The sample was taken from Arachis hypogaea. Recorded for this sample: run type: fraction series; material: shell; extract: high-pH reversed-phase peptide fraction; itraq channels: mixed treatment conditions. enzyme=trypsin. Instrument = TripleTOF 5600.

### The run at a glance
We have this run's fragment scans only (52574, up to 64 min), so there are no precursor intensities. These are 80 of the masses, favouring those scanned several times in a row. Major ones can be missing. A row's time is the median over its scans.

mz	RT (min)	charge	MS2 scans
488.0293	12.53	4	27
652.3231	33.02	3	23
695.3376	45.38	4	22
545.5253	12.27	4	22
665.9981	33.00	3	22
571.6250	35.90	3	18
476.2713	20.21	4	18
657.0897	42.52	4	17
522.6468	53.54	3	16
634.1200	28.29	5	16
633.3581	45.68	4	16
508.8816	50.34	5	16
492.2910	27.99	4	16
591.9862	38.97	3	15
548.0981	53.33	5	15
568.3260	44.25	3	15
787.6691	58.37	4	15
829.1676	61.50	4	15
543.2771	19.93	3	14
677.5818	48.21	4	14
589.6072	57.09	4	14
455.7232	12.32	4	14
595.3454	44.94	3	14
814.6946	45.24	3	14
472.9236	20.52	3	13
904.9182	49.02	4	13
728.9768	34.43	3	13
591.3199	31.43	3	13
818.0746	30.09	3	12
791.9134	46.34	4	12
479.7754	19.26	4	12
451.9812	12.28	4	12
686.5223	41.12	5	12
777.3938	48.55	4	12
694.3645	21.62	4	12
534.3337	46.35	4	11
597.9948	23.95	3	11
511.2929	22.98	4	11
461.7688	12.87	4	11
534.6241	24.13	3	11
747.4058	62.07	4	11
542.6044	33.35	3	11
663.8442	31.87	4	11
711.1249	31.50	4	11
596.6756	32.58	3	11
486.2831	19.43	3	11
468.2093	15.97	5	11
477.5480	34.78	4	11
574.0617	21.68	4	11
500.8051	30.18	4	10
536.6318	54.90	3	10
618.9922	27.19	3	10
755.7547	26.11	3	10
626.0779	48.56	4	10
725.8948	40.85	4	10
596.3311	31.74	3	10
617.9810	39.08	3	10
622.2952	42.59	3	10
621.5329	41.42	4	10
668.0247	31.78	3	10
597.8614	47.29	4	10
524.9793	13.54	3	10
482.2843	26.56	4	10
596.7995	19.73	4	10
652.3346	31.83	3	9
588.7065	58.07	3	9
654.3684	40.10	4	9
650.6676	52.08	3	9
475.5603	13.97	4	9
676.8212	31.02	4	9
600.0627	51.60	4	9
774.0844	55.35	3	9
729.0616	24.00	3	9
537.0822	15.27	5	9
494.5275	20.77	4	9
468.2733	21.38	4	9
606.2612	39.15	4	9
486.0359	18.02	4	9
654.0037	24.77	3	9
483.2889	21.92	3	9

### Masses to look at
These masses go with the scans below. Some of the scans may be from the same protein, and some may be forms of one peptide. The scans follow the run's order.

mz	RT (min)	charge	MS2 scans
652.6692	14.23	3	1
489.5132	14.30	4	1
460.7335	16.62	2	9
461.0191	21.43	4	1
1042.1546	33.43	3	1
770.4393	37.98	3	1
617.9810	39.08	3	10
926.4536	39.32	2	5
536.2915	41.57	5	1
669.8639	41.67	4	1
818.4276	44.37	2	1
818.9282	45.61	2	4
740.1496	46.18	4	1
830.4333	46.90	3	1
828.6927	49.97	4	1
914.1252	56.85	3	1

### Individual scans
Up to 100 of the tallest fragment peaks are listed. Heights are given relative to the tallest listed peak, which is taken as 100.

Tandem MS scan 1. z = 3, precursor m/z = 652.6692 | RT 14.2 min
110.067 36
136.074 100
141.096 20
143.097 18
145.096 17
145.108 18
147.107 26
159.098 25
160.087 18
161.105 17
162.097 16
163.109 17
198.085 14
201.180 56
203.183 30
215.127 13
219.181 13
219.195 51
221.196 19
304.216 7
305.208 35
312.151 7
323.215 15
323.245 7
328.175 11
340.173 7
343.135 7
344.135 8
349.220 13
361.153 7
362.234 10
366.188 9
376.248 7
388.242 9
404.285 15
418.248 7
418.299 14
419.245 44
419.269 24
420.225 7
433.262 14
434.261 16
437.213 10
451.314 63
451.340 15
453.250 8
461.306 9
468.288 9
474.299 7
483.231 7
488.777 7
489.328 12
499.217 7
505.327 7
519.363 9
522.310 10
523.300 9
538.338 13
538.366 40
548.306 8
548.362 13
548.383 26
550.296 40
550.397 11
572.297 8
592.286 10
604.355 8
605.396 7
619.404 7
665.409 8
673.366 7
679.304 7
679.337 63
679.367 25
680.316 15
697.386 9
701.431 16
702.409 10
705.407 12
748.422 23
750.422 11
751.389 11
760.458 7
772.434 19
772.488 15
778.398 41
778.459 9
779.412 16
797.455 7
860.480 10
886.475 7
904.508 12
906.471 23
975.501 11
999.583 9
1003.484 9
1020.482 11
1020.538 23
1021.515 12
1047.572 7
Peak annotations:
451.314	y1 +K(itraq8)
550.296	b2 +(itraq8)-NM
679.337	b3 +E
778.398	b4 +V
906.471	b5 +Q
1003.484	b6-NH3
522.310	a2
136.074	imm. Y
Sequence: (itraq8)-NMEVQNYAYSK(itraq8) as its M+1 isotope (confidence 0.90)

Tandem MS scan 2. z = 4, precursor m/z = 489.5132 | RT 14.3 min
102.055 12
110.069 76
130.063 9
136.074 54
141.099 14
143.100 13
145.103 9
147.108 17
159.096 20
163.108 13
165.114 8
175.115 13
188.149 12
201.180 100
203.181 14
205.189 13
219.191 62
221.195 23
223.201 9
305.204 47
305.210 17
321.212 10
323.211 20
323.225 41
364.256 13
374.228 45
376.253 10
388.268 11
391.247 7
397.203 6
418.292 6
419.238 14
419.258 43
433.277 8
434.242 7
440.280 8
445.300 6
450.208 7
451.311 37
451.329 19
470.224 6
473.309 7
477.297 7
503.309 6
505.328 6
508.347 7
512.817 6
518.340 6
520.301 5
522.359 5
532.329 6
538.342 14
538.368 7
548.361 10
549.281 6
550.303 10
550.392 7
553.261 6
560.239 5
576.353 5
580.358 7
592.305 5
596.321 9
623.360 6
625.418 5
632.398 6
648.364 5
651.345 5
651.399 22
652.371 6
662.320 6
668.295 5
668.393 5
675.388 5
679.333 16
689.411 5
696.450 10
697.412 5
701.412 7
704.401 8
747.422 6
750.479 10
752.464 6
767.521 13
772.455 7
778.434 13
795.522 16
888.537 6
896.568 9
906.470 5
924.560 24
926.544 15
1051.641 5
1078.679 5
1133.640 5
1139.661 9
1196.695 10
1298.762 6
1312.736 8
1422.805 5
Peak annotations:
451.311	y1 +K(itraq8)
538.342	y2 +S
701.412	y3 +Y
772.455	y4 +A
419.258	b1 +(itraq8)-N
550.303	b2 +M
679.333	b3 +E
906.470	b5 +VQ
662.320	b3-NH3
651.345	a3
102.055	imm. E
136.074	imm. Y
Sequence: (itraq8)-NMEVQNYAYSK(itraq8) (confidence 0.99)

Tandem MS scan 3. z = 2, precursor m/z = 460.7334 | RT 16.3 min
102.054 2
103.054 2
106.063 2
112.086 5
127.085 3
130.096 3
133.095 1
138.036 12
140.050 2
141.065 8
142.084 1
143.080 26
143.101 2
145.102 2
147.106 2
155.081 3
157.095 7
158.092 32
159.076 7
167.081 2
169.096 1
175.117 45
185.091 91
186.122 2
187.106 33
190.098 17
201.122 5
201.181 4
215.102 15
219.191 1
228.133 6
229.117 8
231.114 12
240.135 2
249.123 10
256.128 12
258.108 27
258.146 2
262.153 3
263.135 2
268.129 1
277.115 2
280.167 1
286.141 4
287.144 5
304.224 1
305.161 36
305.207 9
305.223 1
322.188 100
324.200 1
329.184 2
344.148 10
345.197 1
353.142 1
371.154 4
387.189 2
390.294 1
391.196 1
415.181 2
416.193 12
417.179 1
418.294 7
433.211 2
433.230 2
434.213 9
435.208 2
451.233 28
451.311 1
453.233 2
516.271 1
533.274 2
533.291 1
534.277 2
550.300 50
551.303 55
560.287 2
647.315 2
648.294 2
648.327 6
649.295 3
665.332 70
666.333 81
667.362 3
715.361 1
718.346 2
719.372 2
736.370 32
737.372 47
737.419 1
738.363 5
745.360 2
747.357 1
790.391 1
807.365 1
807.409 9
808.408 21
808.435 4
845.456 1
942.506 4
Peak annotations:
175.117	y1 +R
322.188	y2 +F
451.233	y3 +E
550.300	y4 +V
665.332	y5 +D
736.370	y6 +A
807.409	y7 +A
185.091	b2 +(ac)-AA
256.128	b3 +A
371.154	b4 +D
158.092	y1-NH3
305.161	y2-NH3
533.274	y4-NH3
647.315	y5-H2O
648.294	y5-NH3
718.346	y6-H2O
167.081	b2-H2O
353.142	b4-H2O
157.095	a2
228.133	a3
143.080	int AA
201.122	int VE-CO
215.102	int DV
229.117	int VE
258.108	int AAD
286.141	int ADV
344.148	int DVE
415.181	int ADVE
Sequence: (ac)-AAADVEFR (confidence 0.99)

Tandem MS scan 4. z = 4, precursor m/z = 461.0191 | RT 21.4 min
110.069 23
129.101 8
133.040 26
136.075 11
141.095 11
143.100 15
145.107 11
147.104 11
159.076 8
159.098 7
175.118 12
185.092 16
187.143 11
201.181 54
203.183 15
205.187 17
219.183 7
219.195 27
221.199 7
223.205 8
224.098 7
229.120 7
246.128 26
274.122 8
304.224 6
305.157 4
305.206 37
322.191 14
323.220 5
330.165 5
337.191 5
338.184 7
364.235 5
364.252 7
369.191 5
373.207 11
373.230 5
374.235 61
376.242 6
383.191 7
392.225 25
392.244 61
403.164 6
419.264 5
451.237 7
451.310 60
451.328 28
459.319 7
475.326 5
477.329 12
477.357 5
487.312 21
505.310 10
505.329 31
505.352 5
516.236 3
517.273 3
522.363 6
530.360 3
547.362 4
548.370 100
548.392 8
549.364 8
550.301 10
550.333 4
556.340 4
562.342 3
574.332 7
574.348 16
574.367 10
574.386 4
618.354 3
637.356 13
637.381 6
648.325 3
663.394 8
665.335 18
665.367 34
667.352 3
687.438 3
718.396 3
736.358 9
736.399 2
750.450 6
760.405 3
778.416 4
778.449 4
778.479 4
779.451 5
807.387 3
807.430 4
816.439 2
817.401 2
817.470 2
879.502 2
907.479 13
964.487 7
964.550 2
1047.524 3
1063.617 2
Peak annotations:
451.310	y1 +K(itraq8)
548.370	y2 +P
663.394	y3 +D
392.244	b1 +(itraq8)-S
505.329	b2 +L
665.367	b3 +C(cam)
778.449	b4 +L
907.479	b5 +E
530.360	y2-H2O
487.312	b2-H2O
1047.524	b7-H2O
364.252	a1
477.329	a2
637.356	a3
750.450	a4
330.165	int TLD
403.164	int C(cam)LE
Sequence: (itraq8)-SLC(cam)LEGTLDPK(itraq8) (confidence 0.99)

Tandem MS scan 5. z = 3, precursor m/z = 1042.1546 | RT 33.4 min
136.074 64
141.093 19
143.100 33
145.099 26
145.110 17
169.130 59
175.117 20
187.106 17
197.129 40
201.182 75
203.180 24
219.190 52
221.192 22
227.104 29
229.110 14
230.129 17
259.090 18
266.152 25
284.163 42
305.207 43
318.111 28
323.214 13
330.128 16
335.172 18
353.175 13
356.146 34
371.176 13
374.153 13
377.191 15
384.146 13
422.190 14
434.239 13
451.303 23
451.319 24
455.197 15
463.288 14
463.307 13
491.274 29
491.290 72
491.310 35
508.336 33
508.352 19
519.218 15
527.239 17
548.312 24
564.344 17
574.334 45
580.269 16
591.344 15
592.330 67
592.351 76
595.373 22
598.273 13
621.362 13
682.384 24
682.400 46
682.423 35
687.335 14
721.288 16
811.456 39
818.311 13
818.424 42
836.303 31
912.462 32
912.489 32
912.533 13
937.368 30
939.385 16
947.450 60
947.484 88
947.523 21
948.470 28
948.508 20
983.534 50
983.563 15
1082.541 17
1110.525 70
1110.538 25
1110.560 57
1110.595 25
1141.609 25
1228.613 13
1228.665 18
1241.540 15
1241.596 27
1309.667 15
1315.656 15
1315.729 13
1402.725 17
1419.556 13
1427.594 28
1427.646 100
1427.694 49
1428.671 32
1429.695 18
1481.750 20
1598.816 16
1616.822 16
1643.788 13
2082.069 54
Peak annotations:
451.319	y1 +K(itraq8)
508.336	y2 +G
595.373	y3 +S
682.400	y4 +S
811.456	y5 +E
912.489	y6 +T
983.534	y7 +A
1141.609	y9 +SA
1228.613	y10 +S
1315.656	y11 +S
1598.816	y14 +PVS
491.290	b1 +(itraq8)-W
592.330	b2 +T
818.424	b4 +PE
947.484	b5 +E
1110.538	b6 +Y
1241.596	b7 +M
1427.646	b9 +AD
491.310	y2-NH3
574.334	b2-H2O
564.344	a2
1082.541	a6
266.152	int PVS-H2O
284.163	int PVS
318.111	int MAD
356.146	int PEE
721.288	int PEEYMA
136.074	imm. Y
Sequence: (itraq8)-WTPEEYMADVPVSSSSAATESSGK(itraq8) (confidence 0.99)

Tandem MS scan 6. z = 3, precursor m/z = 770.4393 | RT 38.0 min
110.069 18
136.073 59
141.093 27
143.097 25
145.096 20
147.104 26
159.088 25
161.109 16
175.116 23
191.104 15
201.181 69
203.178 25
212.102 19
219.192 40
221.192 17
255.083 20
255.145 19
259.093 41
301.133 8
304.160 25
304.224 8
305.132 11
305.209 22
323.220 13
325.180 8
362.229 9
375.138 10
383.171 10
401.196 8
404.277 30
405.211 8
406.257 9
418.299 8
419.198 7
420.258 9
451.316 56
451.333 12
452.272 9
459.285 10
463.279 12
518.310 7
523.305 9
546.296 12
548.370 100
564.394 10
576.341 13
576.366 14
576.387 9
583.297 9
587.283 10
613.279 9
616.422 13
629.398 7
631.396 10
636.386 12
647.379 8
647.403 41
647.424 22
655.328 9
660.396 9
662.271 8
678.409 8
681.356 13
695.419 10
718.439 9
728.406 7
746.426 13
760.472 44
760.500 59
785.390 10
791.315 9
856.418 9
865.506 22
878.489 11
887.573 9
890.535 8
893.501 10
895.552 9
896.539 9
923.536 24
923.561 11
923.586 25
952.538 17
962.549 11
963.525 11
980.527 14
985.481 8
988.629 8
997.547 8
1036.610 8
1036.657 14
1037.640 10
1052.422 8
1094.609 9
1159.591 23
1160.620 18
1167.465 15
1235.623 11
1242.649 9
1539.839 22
Peak annotations:
451.316	y1 +K(itraq8)
548.370	y2 +P
878.489	y5 +SQD
1160.620	y9
952.538	y16^2+
406.257	b1 +(itraq8)-T
463.279	b2 +G
576.366	b3 +L
647.403	b4 +A
760.500	b5 +L
923.561	b6 +Y
629.398	b4-H2O
895.552	a6
212.102	int PGG
136.073	imm. Y
Sequence: (itraq8)-TGLALYLLPGGASQDPK(itraq8) (confidence 0.99)

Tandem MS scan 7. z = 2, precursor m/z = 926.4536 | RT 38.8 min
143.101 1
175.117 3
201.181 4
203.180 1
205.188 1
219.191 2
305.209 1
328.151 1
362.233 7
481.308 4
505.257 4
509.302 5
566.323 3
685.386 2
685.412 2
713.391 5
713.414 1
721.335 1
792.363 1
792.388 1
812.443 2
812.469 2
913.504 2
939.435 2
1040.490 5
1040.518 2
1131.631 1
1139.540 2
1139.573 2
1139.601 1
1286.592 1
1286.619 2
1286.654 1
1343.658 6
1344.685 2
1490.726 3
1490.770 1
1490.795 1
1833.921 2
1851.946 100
Peak annotations:
175.117	y1 +R
505.257	y4 +QAM
721.335	y6 +SE
792.363	y7 +A
939.435	y8 +F
1040.490	y9 +T
1139.540	y10 +V
1286.619	y11 +F
1343.658	y12 +G
1490.726	y13 +F
362.233	b1 +(itraq8)-G
509.302	b2 +F
566.323	b3 +G
713.391	b4 +F
812.469	b5 +V
913.504	b6 +T
1131.631	b8 +FA
481.308	a2
1851.946	p
Sequence: (itraq8)-GFGFVTFASEQAMR (confidence 0.99)

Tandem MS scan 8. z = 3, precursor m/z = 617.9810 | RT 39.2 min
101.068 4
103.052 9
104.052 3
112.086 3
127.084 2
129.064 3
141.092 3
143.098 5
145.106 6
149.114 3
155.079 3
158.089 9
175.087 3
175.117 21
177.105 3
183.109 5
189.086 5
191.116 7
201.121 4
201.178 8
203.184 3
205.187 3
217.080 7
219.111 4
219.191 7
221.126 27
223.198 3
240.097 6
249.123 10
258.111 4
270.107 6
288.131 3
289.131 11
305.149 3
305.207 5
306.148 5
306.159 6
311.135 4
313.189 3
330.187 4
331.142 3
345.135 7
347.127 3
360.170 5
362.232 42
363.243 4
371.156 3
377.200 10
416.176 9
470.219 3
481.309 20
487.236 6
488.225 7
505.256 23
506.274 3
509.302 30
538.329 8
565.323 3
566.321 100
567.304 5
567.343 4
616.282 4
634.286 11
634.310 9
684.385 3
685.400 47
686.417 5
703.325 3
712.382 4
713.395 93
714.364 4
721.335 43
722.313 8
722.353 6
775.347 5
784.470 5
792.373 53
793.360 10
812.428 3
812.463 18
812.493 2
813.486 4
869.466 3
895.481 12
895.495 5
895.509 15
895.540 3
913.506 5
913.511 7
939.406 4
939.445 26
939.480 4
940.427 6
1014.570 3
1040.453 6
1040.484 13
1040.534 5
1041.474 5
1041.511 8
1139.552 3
Same neutral mass as scan 7, in a different charge state and at about the same time. The peaks in common include that scan's b6, y1, y4, y6, y7, y8, y9 and y10.
Peak annotations:
175.117	y1 +R
306.159	y2 +M
377.200	y3 +A
505.256	y4 +Q
634.286	y5 +E
721.335	y6 +S
792.373	y7 +A
939.445	y8 +F
470.219	y8^2+
1040.484	y9 +T
1139.552	y10 +V
362.232	b1 +(itraq8)-G
509.302	b2 +F
566.321	b3 +G
713.395	b4 +F
812.463	b5 +V
913.511	b6 +T
289.131	y2-NH3
360.170	y3-NH3
488.225	y4-NH3
616.282	y5-H2O
703.325	y6-H2O
775.347	y7-NH3
895.495	b6-H2O
481.309	a2
538.329	a3
685.400	a4
784.470	a5
189.086	int SE-CO
191.116	int FA-CO
217.080	int SE
219.111	int FA
240.097	int EQ-H2O
249.123	int TF
258.111	int EQ
306.148	int FAS
331.142	int QAM
416.176	int ASEQ
104.052	imm. M
112.086	imm. R-NH3
Sequence: (itraq8)-GFGFVTFASEQAMR (confidence 0.99)

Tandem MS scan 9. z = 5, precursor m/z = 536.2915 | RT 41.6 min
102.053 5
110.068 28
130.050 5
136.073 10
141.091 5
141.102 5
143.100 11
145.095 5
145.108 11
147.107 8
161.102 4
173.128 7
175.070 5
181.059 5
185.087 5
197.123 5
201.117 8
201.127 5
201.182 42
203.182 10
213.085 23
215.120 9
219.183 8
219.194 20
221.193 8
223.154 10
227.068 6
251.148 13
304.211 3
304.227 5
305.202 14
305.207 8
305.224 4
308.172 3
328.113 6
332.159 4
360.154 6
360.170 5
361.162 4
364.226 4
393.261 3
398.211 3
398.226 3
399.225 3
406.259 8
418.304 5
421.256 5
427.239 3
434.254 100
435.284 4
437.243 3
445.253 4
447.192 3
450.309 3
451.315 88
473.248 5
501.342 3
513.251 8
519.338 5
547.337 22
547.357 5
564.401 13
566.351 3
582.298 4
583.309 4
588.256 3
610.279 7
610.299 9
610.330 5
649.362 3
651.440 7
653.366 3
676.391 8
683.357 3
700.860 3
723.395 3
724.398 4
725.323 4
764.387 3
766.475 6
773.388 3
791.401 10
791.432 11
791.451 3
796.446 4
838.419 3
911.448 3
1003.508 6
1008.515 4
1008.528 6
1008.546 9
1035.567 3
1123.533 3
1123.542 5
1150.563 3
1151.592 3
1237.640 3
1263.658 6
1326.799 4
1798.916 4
Peak annotations:
451.315	y1 +K(itraq8)
564.401	y2 +I
651.440	y3 +S
766.475	y4 +N(deam)
434.254	b1 +(itraq8)-E
547.337	b2 +I
676.391	b3 +E
791.401	b4 +D
1003.508	b6 +PD
1150.563	b7 +F
1263.658	b8 +I
700.860	b9^2+ +H
1798.916	b13
773.388	b4-H2O
406.259	a1
519.338	a2
308.172	int HIG
328.113	int DPD
399.225	int IGID
421.256	int IHIG
513.251	int DFIH
610.299	int PDFIH
Sequence: (itraq8)-EIEDPDFIHIGIDIN(deam)SIK(itraq8) (confidence 0.70) or (itraq8)-EIEDPDFIHIGIDINSIK(itraq8) as its M+1 isotope (confidence 0.20)
Either deamidation, or the instrument picked a heavier isotope.

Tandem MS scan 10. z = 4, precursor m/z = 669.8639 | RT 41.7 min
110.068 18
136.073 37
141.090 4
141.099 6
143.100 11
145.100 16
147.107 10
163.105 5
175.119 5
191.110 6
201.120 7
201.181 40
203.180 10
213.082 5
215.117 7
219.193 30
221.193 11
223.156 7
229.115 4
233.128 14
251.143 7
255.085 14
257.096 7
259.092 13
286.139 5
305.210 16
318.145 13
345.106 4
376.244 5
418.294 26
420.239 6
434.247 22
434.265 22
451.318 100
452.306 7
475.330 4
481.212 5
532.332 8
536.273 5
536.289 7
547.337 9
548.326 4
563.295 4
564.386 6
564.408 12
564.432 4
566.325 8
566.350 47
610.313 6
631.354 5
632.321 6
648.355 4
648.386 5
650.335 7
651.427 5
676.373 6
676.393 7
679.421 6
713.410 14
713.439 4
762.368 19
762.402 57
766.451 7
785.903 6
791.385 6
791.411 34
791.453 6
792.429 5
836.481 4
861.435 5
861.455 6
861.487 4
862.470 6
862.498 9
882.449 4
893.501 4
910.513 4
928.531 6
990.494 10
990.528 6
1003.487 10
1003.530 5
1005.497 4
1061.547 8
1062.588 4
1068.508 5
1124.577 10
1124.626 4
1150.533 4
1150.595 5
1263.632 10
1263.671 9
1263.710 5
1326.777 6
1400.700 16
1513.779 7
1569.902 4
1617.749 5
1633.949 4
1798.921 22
Peak annotations:
451.318	y1 +K(itraq8)
564.408	y2 +I
651.427	y3 +S
434.247	b1 +(itraq8)-E
547.337	b2 +I
676.373	b3 +E
791.411	b4 +D
1003.487	b6 +PD
1263.632	b8 +FI
1400.700	b9 +H
1513.779	b10 +I
785.903	b11^2+ +G
1798.921	b13 +ID
648.386	a3
286.139	int GID
305.210	whole tag
Sequence: (itraq8)-EIEDPDFIHIGIDINSIK(itraq8) (confidence 0.99)

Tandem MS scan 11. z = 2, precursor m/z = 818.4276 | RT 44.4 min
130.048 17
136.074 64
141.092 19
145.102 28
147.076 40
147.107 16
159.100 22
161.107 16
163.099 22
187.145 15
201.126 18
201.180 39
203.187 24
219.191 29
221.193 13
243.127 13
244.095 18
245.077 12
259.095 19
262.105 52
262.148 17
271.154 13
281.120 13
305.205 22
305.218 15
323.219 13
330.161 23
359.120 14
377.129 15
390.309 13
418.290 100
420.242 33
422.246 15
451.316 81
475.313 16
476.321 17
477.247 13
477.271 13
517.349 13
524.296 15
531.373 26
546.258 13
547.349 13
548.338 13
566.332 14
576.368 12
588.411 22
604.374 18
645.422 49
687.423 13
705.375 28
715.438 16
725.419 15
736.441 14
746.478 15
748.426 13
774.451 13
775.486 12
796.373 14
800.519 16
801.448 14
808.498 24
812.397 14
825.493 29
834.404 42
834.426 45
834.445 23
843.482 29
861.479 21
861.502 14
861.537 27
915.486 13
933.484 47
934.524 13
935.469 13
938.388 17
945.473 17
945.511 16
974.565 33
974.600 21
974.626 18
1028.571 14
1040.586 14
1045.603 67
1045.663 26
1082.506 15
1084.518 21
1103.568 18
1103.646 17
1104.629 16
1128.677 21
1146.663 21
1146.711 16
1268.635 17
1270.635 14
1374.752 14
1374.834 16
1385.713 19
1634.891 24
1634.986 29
Peak annotations:
147.076	y1 +Q
262.105	y2 +D
377.129	y3 +D
418.290	b1 +(itraq8)-L
531.373	b2 +L
645.422	b3 +N
861.502	b5 +ES
974.565	b6 +L
1045.603	b7 +A
1146.663	b8 +T
1374.752	b10 +LD
130.048	y1-NH3
244.095	y2-H2O
245.077	y2-NH3
359.120	y3-H2O
843.482	b5-H2O
1128.677	b8-H2O
390.309	a1
Sequence: (itraq8)-LLNESLATLDDQ (confidence 0.99)

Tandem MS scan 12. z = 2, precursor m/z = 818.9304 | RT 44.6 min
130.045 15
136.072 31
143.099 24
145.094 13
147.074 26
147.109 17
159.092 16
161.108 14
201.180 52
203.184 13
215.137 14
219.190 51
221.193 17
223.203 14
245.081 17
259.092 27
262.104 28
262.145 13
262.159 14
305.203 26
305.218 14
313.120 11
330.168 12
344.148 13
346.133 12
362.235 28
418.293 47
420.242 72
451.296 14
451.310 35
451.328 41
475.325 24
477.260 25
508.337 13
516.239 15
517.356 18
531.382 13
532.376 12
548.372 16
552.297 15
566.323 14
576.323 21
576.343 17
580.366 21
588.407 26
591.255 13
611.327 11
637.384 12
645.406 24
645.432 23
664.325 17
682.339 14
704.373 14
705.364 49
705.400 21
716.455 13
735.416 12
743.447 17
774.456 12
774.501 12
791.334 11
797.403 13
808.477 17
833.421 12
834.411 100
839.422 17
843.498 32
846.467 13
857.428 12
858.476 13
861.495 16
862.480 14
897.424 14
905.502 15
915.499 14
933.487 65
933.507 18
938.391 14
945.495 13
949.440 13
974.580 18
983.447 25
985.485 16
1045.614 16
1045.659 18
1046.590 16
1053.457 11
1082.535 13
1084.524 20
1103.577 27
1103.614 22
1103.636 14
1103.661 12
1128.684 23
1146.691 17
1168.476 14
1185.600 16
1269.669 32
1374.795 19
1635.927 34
Peak annotations:
147.074	y1 +Q
262.104	y2 +D
591.255	y5 +TLD
418.293	b1 +(itraq8)-L
531.382	b2 +L
645.432	b3 +N
774.456	b4 +E
861.495	b5 +S
974.580	b6 +L
1045.614	b7 +A
1374.795	b10 +TLD
245.081	y2-NH3
843.498	b5-H2O
Sequence: (itraq8)-LLNESLATLDDQ as its M+1 isotope (confidence 0.90)

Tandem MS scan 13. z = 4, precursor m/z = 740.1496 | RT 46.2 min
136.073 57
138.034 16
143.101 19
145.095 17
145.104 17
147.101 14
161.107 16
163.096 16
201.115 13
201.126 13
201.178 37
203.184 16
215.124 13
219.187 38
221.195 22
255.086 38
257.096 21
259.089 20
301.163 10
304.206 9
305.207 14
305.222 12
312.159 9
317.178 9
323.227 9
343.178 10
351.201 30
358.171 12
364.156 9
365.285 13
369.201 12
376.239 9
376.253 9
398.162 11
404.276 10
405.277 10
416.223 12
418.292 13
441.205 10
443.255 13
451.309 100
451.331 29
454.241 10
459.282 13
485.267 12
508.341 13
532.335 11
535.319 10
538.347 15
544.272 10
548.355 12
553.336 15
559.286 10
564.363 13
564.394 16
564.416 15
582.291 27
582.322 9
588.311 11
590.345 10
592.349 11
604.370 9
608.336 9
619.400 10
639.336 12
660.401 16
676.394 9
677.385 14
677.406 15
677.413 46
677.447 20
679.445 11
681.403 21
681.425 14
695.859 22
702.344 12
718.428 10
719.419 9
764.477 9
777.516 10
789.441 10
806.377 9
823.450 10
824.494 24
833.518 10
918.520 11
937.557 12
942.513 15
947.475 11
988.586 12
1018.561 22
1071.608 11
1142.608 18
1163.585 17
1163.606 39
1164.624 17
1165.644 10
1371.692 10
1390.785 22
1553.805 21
Peak annotations:
451.309	y1 +K(itraq8)
677.413	y3 +PE
824.494	y4 +F
937.557	y5 +L
718.428	b3 +(itraq8)-HYL
1163.606	b8
695.859	b10^2+ +LN
1553.805	b11 +Y
553.336	y7-H2O^2+
136.073	imm. Y
Sequence: (itraq8)-HYLSTAADLNYPAISVLFPEK(itraq8) (confidence 0.65) or anything else (confidence 0.35)

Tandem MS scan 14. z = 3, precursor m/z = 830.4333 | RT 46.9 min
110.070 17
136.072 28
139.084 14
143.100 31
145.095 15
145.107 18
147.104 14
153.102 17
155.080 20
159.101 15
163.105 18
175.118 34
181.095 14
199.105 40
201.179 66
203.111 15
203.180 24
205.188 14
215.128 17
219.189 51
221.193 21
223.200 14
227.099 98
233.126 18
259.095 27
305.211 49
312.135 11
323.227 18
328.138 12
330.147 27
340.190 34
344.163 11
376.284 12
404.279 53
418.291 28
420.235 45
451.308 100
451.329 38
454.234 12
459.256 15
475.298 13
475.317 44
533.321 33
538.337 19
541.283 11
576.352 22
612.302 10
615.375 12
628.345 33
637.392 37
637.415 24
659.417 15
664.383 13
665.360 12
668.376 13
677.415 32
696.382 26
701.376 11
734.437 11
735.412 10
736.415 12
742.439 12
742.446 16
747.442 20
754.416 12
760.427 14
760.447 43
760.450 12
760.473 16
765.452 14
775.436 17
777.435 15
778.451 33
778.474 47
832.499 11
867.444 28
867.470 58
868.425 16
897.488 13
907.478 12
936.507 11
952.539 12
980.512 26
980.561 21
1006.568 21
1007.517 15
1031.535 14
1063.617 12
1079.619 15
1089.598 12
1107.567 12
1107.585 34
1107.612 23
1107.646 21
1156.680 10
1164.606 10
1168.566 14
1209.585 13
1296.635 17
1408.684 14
Peak annotations:
637.392	y2 +WK(itraq8)
765.452	y3 +Q
404.279	b1 +(itraq8)-V
475.317	b2 +A
677.415	b4 +TT
778.451	b5 +T
1006.568	b7 +PM
1107.612	b8 +T
747.442	y3-H2O
760.450	b5-H2O
1089.598	b8-H2O
376.284	a1
305.211	whole tag
Sequence: (itraq8)-VATTTPMTPELFMQWK(itraq8) (confidence 0.90)

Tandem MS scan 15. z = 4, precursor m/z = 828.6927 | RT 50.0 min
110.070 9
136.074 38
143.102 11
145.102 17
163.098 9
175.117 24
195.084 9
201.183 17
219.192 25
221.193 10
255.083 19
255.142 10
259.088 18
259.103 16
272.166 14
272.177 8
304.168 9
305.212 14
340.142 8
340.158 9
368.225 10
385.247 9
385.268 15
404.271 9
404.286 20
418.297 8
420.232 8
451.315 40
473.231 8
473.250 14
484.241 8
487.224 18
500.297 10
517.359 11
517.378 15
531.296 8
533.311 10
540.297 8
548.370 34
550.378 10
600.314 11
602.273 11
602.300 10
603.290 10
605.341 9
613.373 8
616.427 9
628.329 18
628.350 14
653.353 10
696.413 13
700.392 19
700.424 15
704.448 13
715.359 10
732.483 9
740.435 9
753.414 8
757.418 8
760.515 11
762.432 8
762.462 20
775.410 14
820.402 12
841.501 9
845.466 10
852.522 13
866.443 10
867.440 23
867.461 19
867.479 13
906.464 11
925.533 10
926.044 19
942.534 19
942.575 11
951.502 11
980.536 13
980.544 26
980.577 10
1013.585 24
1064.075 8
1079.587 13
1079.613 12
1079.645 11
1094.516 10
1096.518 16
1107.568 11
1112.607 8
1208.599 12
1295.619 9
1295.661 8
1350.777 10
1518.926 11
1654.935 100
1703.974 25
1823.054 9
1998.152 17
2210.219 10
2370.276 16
Peak annotations:
175.117	y1 +R
613.373	y5
700.392	y6 +S
942.534	y8 +IE
404.286	b1 +(itraq8)-V
517.359	b2 +I
616.427	b3 +V
1518.926	b11
1703.974	b13 +AN
926.044	b14^2+ +F
1998.152	b15 +F
1064.075	b16^2+ +E
2370.276	b19 +TAA
255.142	y2-NH3
368.225	y3-NH3
1079.645	b7-H2O
2210.219	b17-H2O
305.212	whole tag
Sequence: (itraq8)-VIVNPNRPPVQANFFETAAIESLDIPR (confidence 0.90)

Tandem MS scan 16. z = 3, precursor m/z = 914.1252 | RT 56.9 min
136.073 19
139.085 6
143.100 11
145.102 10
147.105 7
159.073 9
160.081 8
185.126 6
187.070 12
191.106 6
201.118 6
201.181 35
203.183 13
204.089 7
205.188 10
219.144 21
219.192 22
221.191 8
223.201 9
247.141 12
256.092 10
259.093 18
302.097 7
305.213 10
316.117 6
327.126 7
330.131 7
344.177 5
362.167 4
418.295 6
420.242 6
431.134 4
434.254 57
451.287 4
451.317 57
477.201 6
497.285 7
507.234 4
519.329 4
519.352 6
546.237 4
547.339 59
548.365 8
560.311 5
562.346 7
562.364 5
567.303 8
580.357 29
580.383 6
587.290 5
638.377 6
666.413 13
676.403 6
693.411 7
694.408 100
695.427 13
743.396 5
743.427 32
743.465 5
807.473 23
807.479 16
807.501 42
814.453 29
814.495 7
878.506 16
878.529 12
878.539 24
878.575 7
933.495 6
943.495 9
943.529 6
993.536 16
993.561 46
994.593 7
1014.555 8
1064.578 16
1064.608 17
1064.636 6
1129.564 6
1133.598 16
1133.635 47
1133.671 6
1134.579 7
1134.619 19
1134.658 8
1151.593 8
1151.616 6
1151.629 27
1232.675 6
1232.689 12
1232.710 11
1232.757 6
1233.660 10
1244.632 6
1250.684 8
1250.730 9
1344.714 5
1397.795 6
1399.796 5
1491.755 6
Peak annotations:
451.317	y1 +K(itraq8)
580.357	y2 +E
743.427	y3 +Y
814.453	y4 +A
943.495	y5 +E
1014.555	y6 +A
1129.564	y7 +D
434.254	b1 +(itraq8)-E
547.339	b2 +L
694.408	b3 +F
807.501	b4 +L
878.529	b5 +A
993.561	b6 +D
1064.578	b7 +A
1151.629	b8 +S
1250.684	b9 +V
562.346	y2-H2O
676.403	b3-H2O
1133.598	b8-H2O
1232.689	b9-H2O
519.352	a2
666.413	a3
185.126	int LA
187.070	int AD
302.097	int DDA
330.131	int VDD
477.201	int FVDD
136.073	imm. Y
305.213	whole tag
Sequence: (itraq8)-ELFLADASVFVDDAEAYEK(itraq8) (confidence 0.99)

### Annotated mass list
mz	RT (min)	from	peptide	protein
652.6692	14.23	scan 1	(itraq8)-NMEVQNYAYSK(itraq8) as its M+1 isotope	Uncharacterized protein (A0A444WSZ1)
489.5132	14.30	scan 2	(itraq8)-NMEVQNYAYSK(itraq8)	Uncharacterized protein (A0A444WSZ1)
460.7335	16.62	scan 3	(ac)-AAADVEFR	RRM domain-containing protein (A0A445A903)
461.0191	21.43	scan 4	(itraq8)-SLC(cam)LEGTLDPK(itraq8)	Subtilisin-like protease SBT1.3 (A0A444XX17)
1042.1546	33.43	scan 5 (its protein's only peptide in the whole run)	(itraq8)-WTPEEYMADVPVSSSSAATESSGK(itraq8)	ubiquitinyl hydrolase 1 (A0A444YX62) (rests on one peptide)
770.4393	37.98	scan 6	(itraq8)-TGLALYLLPGGASQDPK(itraq8)	Uncharacterized protein (A0A444WSZ1)
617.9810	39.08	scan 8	(itraq8)-GFGFVTFASEQAMR	RRM domain-containing protein (A0A445A903)
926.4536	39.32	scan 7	(itraq8)-GFGFVTFASEQAMR	RRM domain-containing protein (A0A445A903)
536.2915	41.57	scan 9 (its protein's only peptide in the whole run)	(itraq8)-EIEDPDFIHIGIDIN(deam)SIK(itraq8) (uncertain)	Legume lectin domain-containing protein (A0A444Y9I6) (rests on one peptide)
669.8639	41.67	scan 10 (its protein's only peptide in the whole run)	(itraq8)-EIEDPDFIHIGIDINSIK(itraq8)	Legume lectin domain-containing protein (A0A444Y9I6) (rests on one peptide)
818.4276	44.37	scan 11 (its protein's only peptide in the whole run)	(itraq8)-LLNESLATLDDQ	Mediator of RNA polymerase II transcription subunit 7 (A0A444YM06) (rests on one peptide)
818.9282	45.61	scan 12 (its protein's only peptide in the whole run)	(itraq8)-LLNESLATLDDQ as its M+1 isotope	Mediator of RNA polymerase II transcription subunit 7 (A0A444YM06) (rests on one peptide)
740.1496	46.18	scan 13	(itraq8)-HYLSTAADLNYPAISVLFPEK(itraq8) (uncertain)	Subtilisin-like protease SBT1.3 (A0A444XX17), if the peptide is right
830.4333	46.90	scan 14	(itraq8)-VATTTPMTPELFMQWK(itraq8)	C3H1-type domain-containing protein (A0A444YNC3)
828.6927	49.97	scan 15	(itraq8)-VIVNPNRPPVQANFFETAAIESLDIPR	Uncharacterized protein (A0A444WSZ1)
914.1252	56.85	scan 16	(itraq8)-ELFLADASVFVDDAEAYEK(itraq8)	C3H1-type domain-containing protein (A0A444YNC3)

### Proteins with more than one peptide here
- Scans 1, 2, 6 and 15: 3 peptides of Uncharacterized protein (Ahy_Scaffold1g106888, A0A444WSZ1). These scans cover residues 276-302, 577-593 and 1510-1520 of its 1618 residues.
- Scans 3, 7 and 8: 2 peptides of RRM domain-containing protein (Ahy_B03g068103, A0A445A903). These scans cover residues 2-9 and 50-63 of its 174 residues.
- Scans 14 and 16: 2 peptides of C3H1-type domain-containing protein (Ahy_A06g025934, A0A444YNC3). These scans cover residues 230-245 and 273-291 of its 359 residues.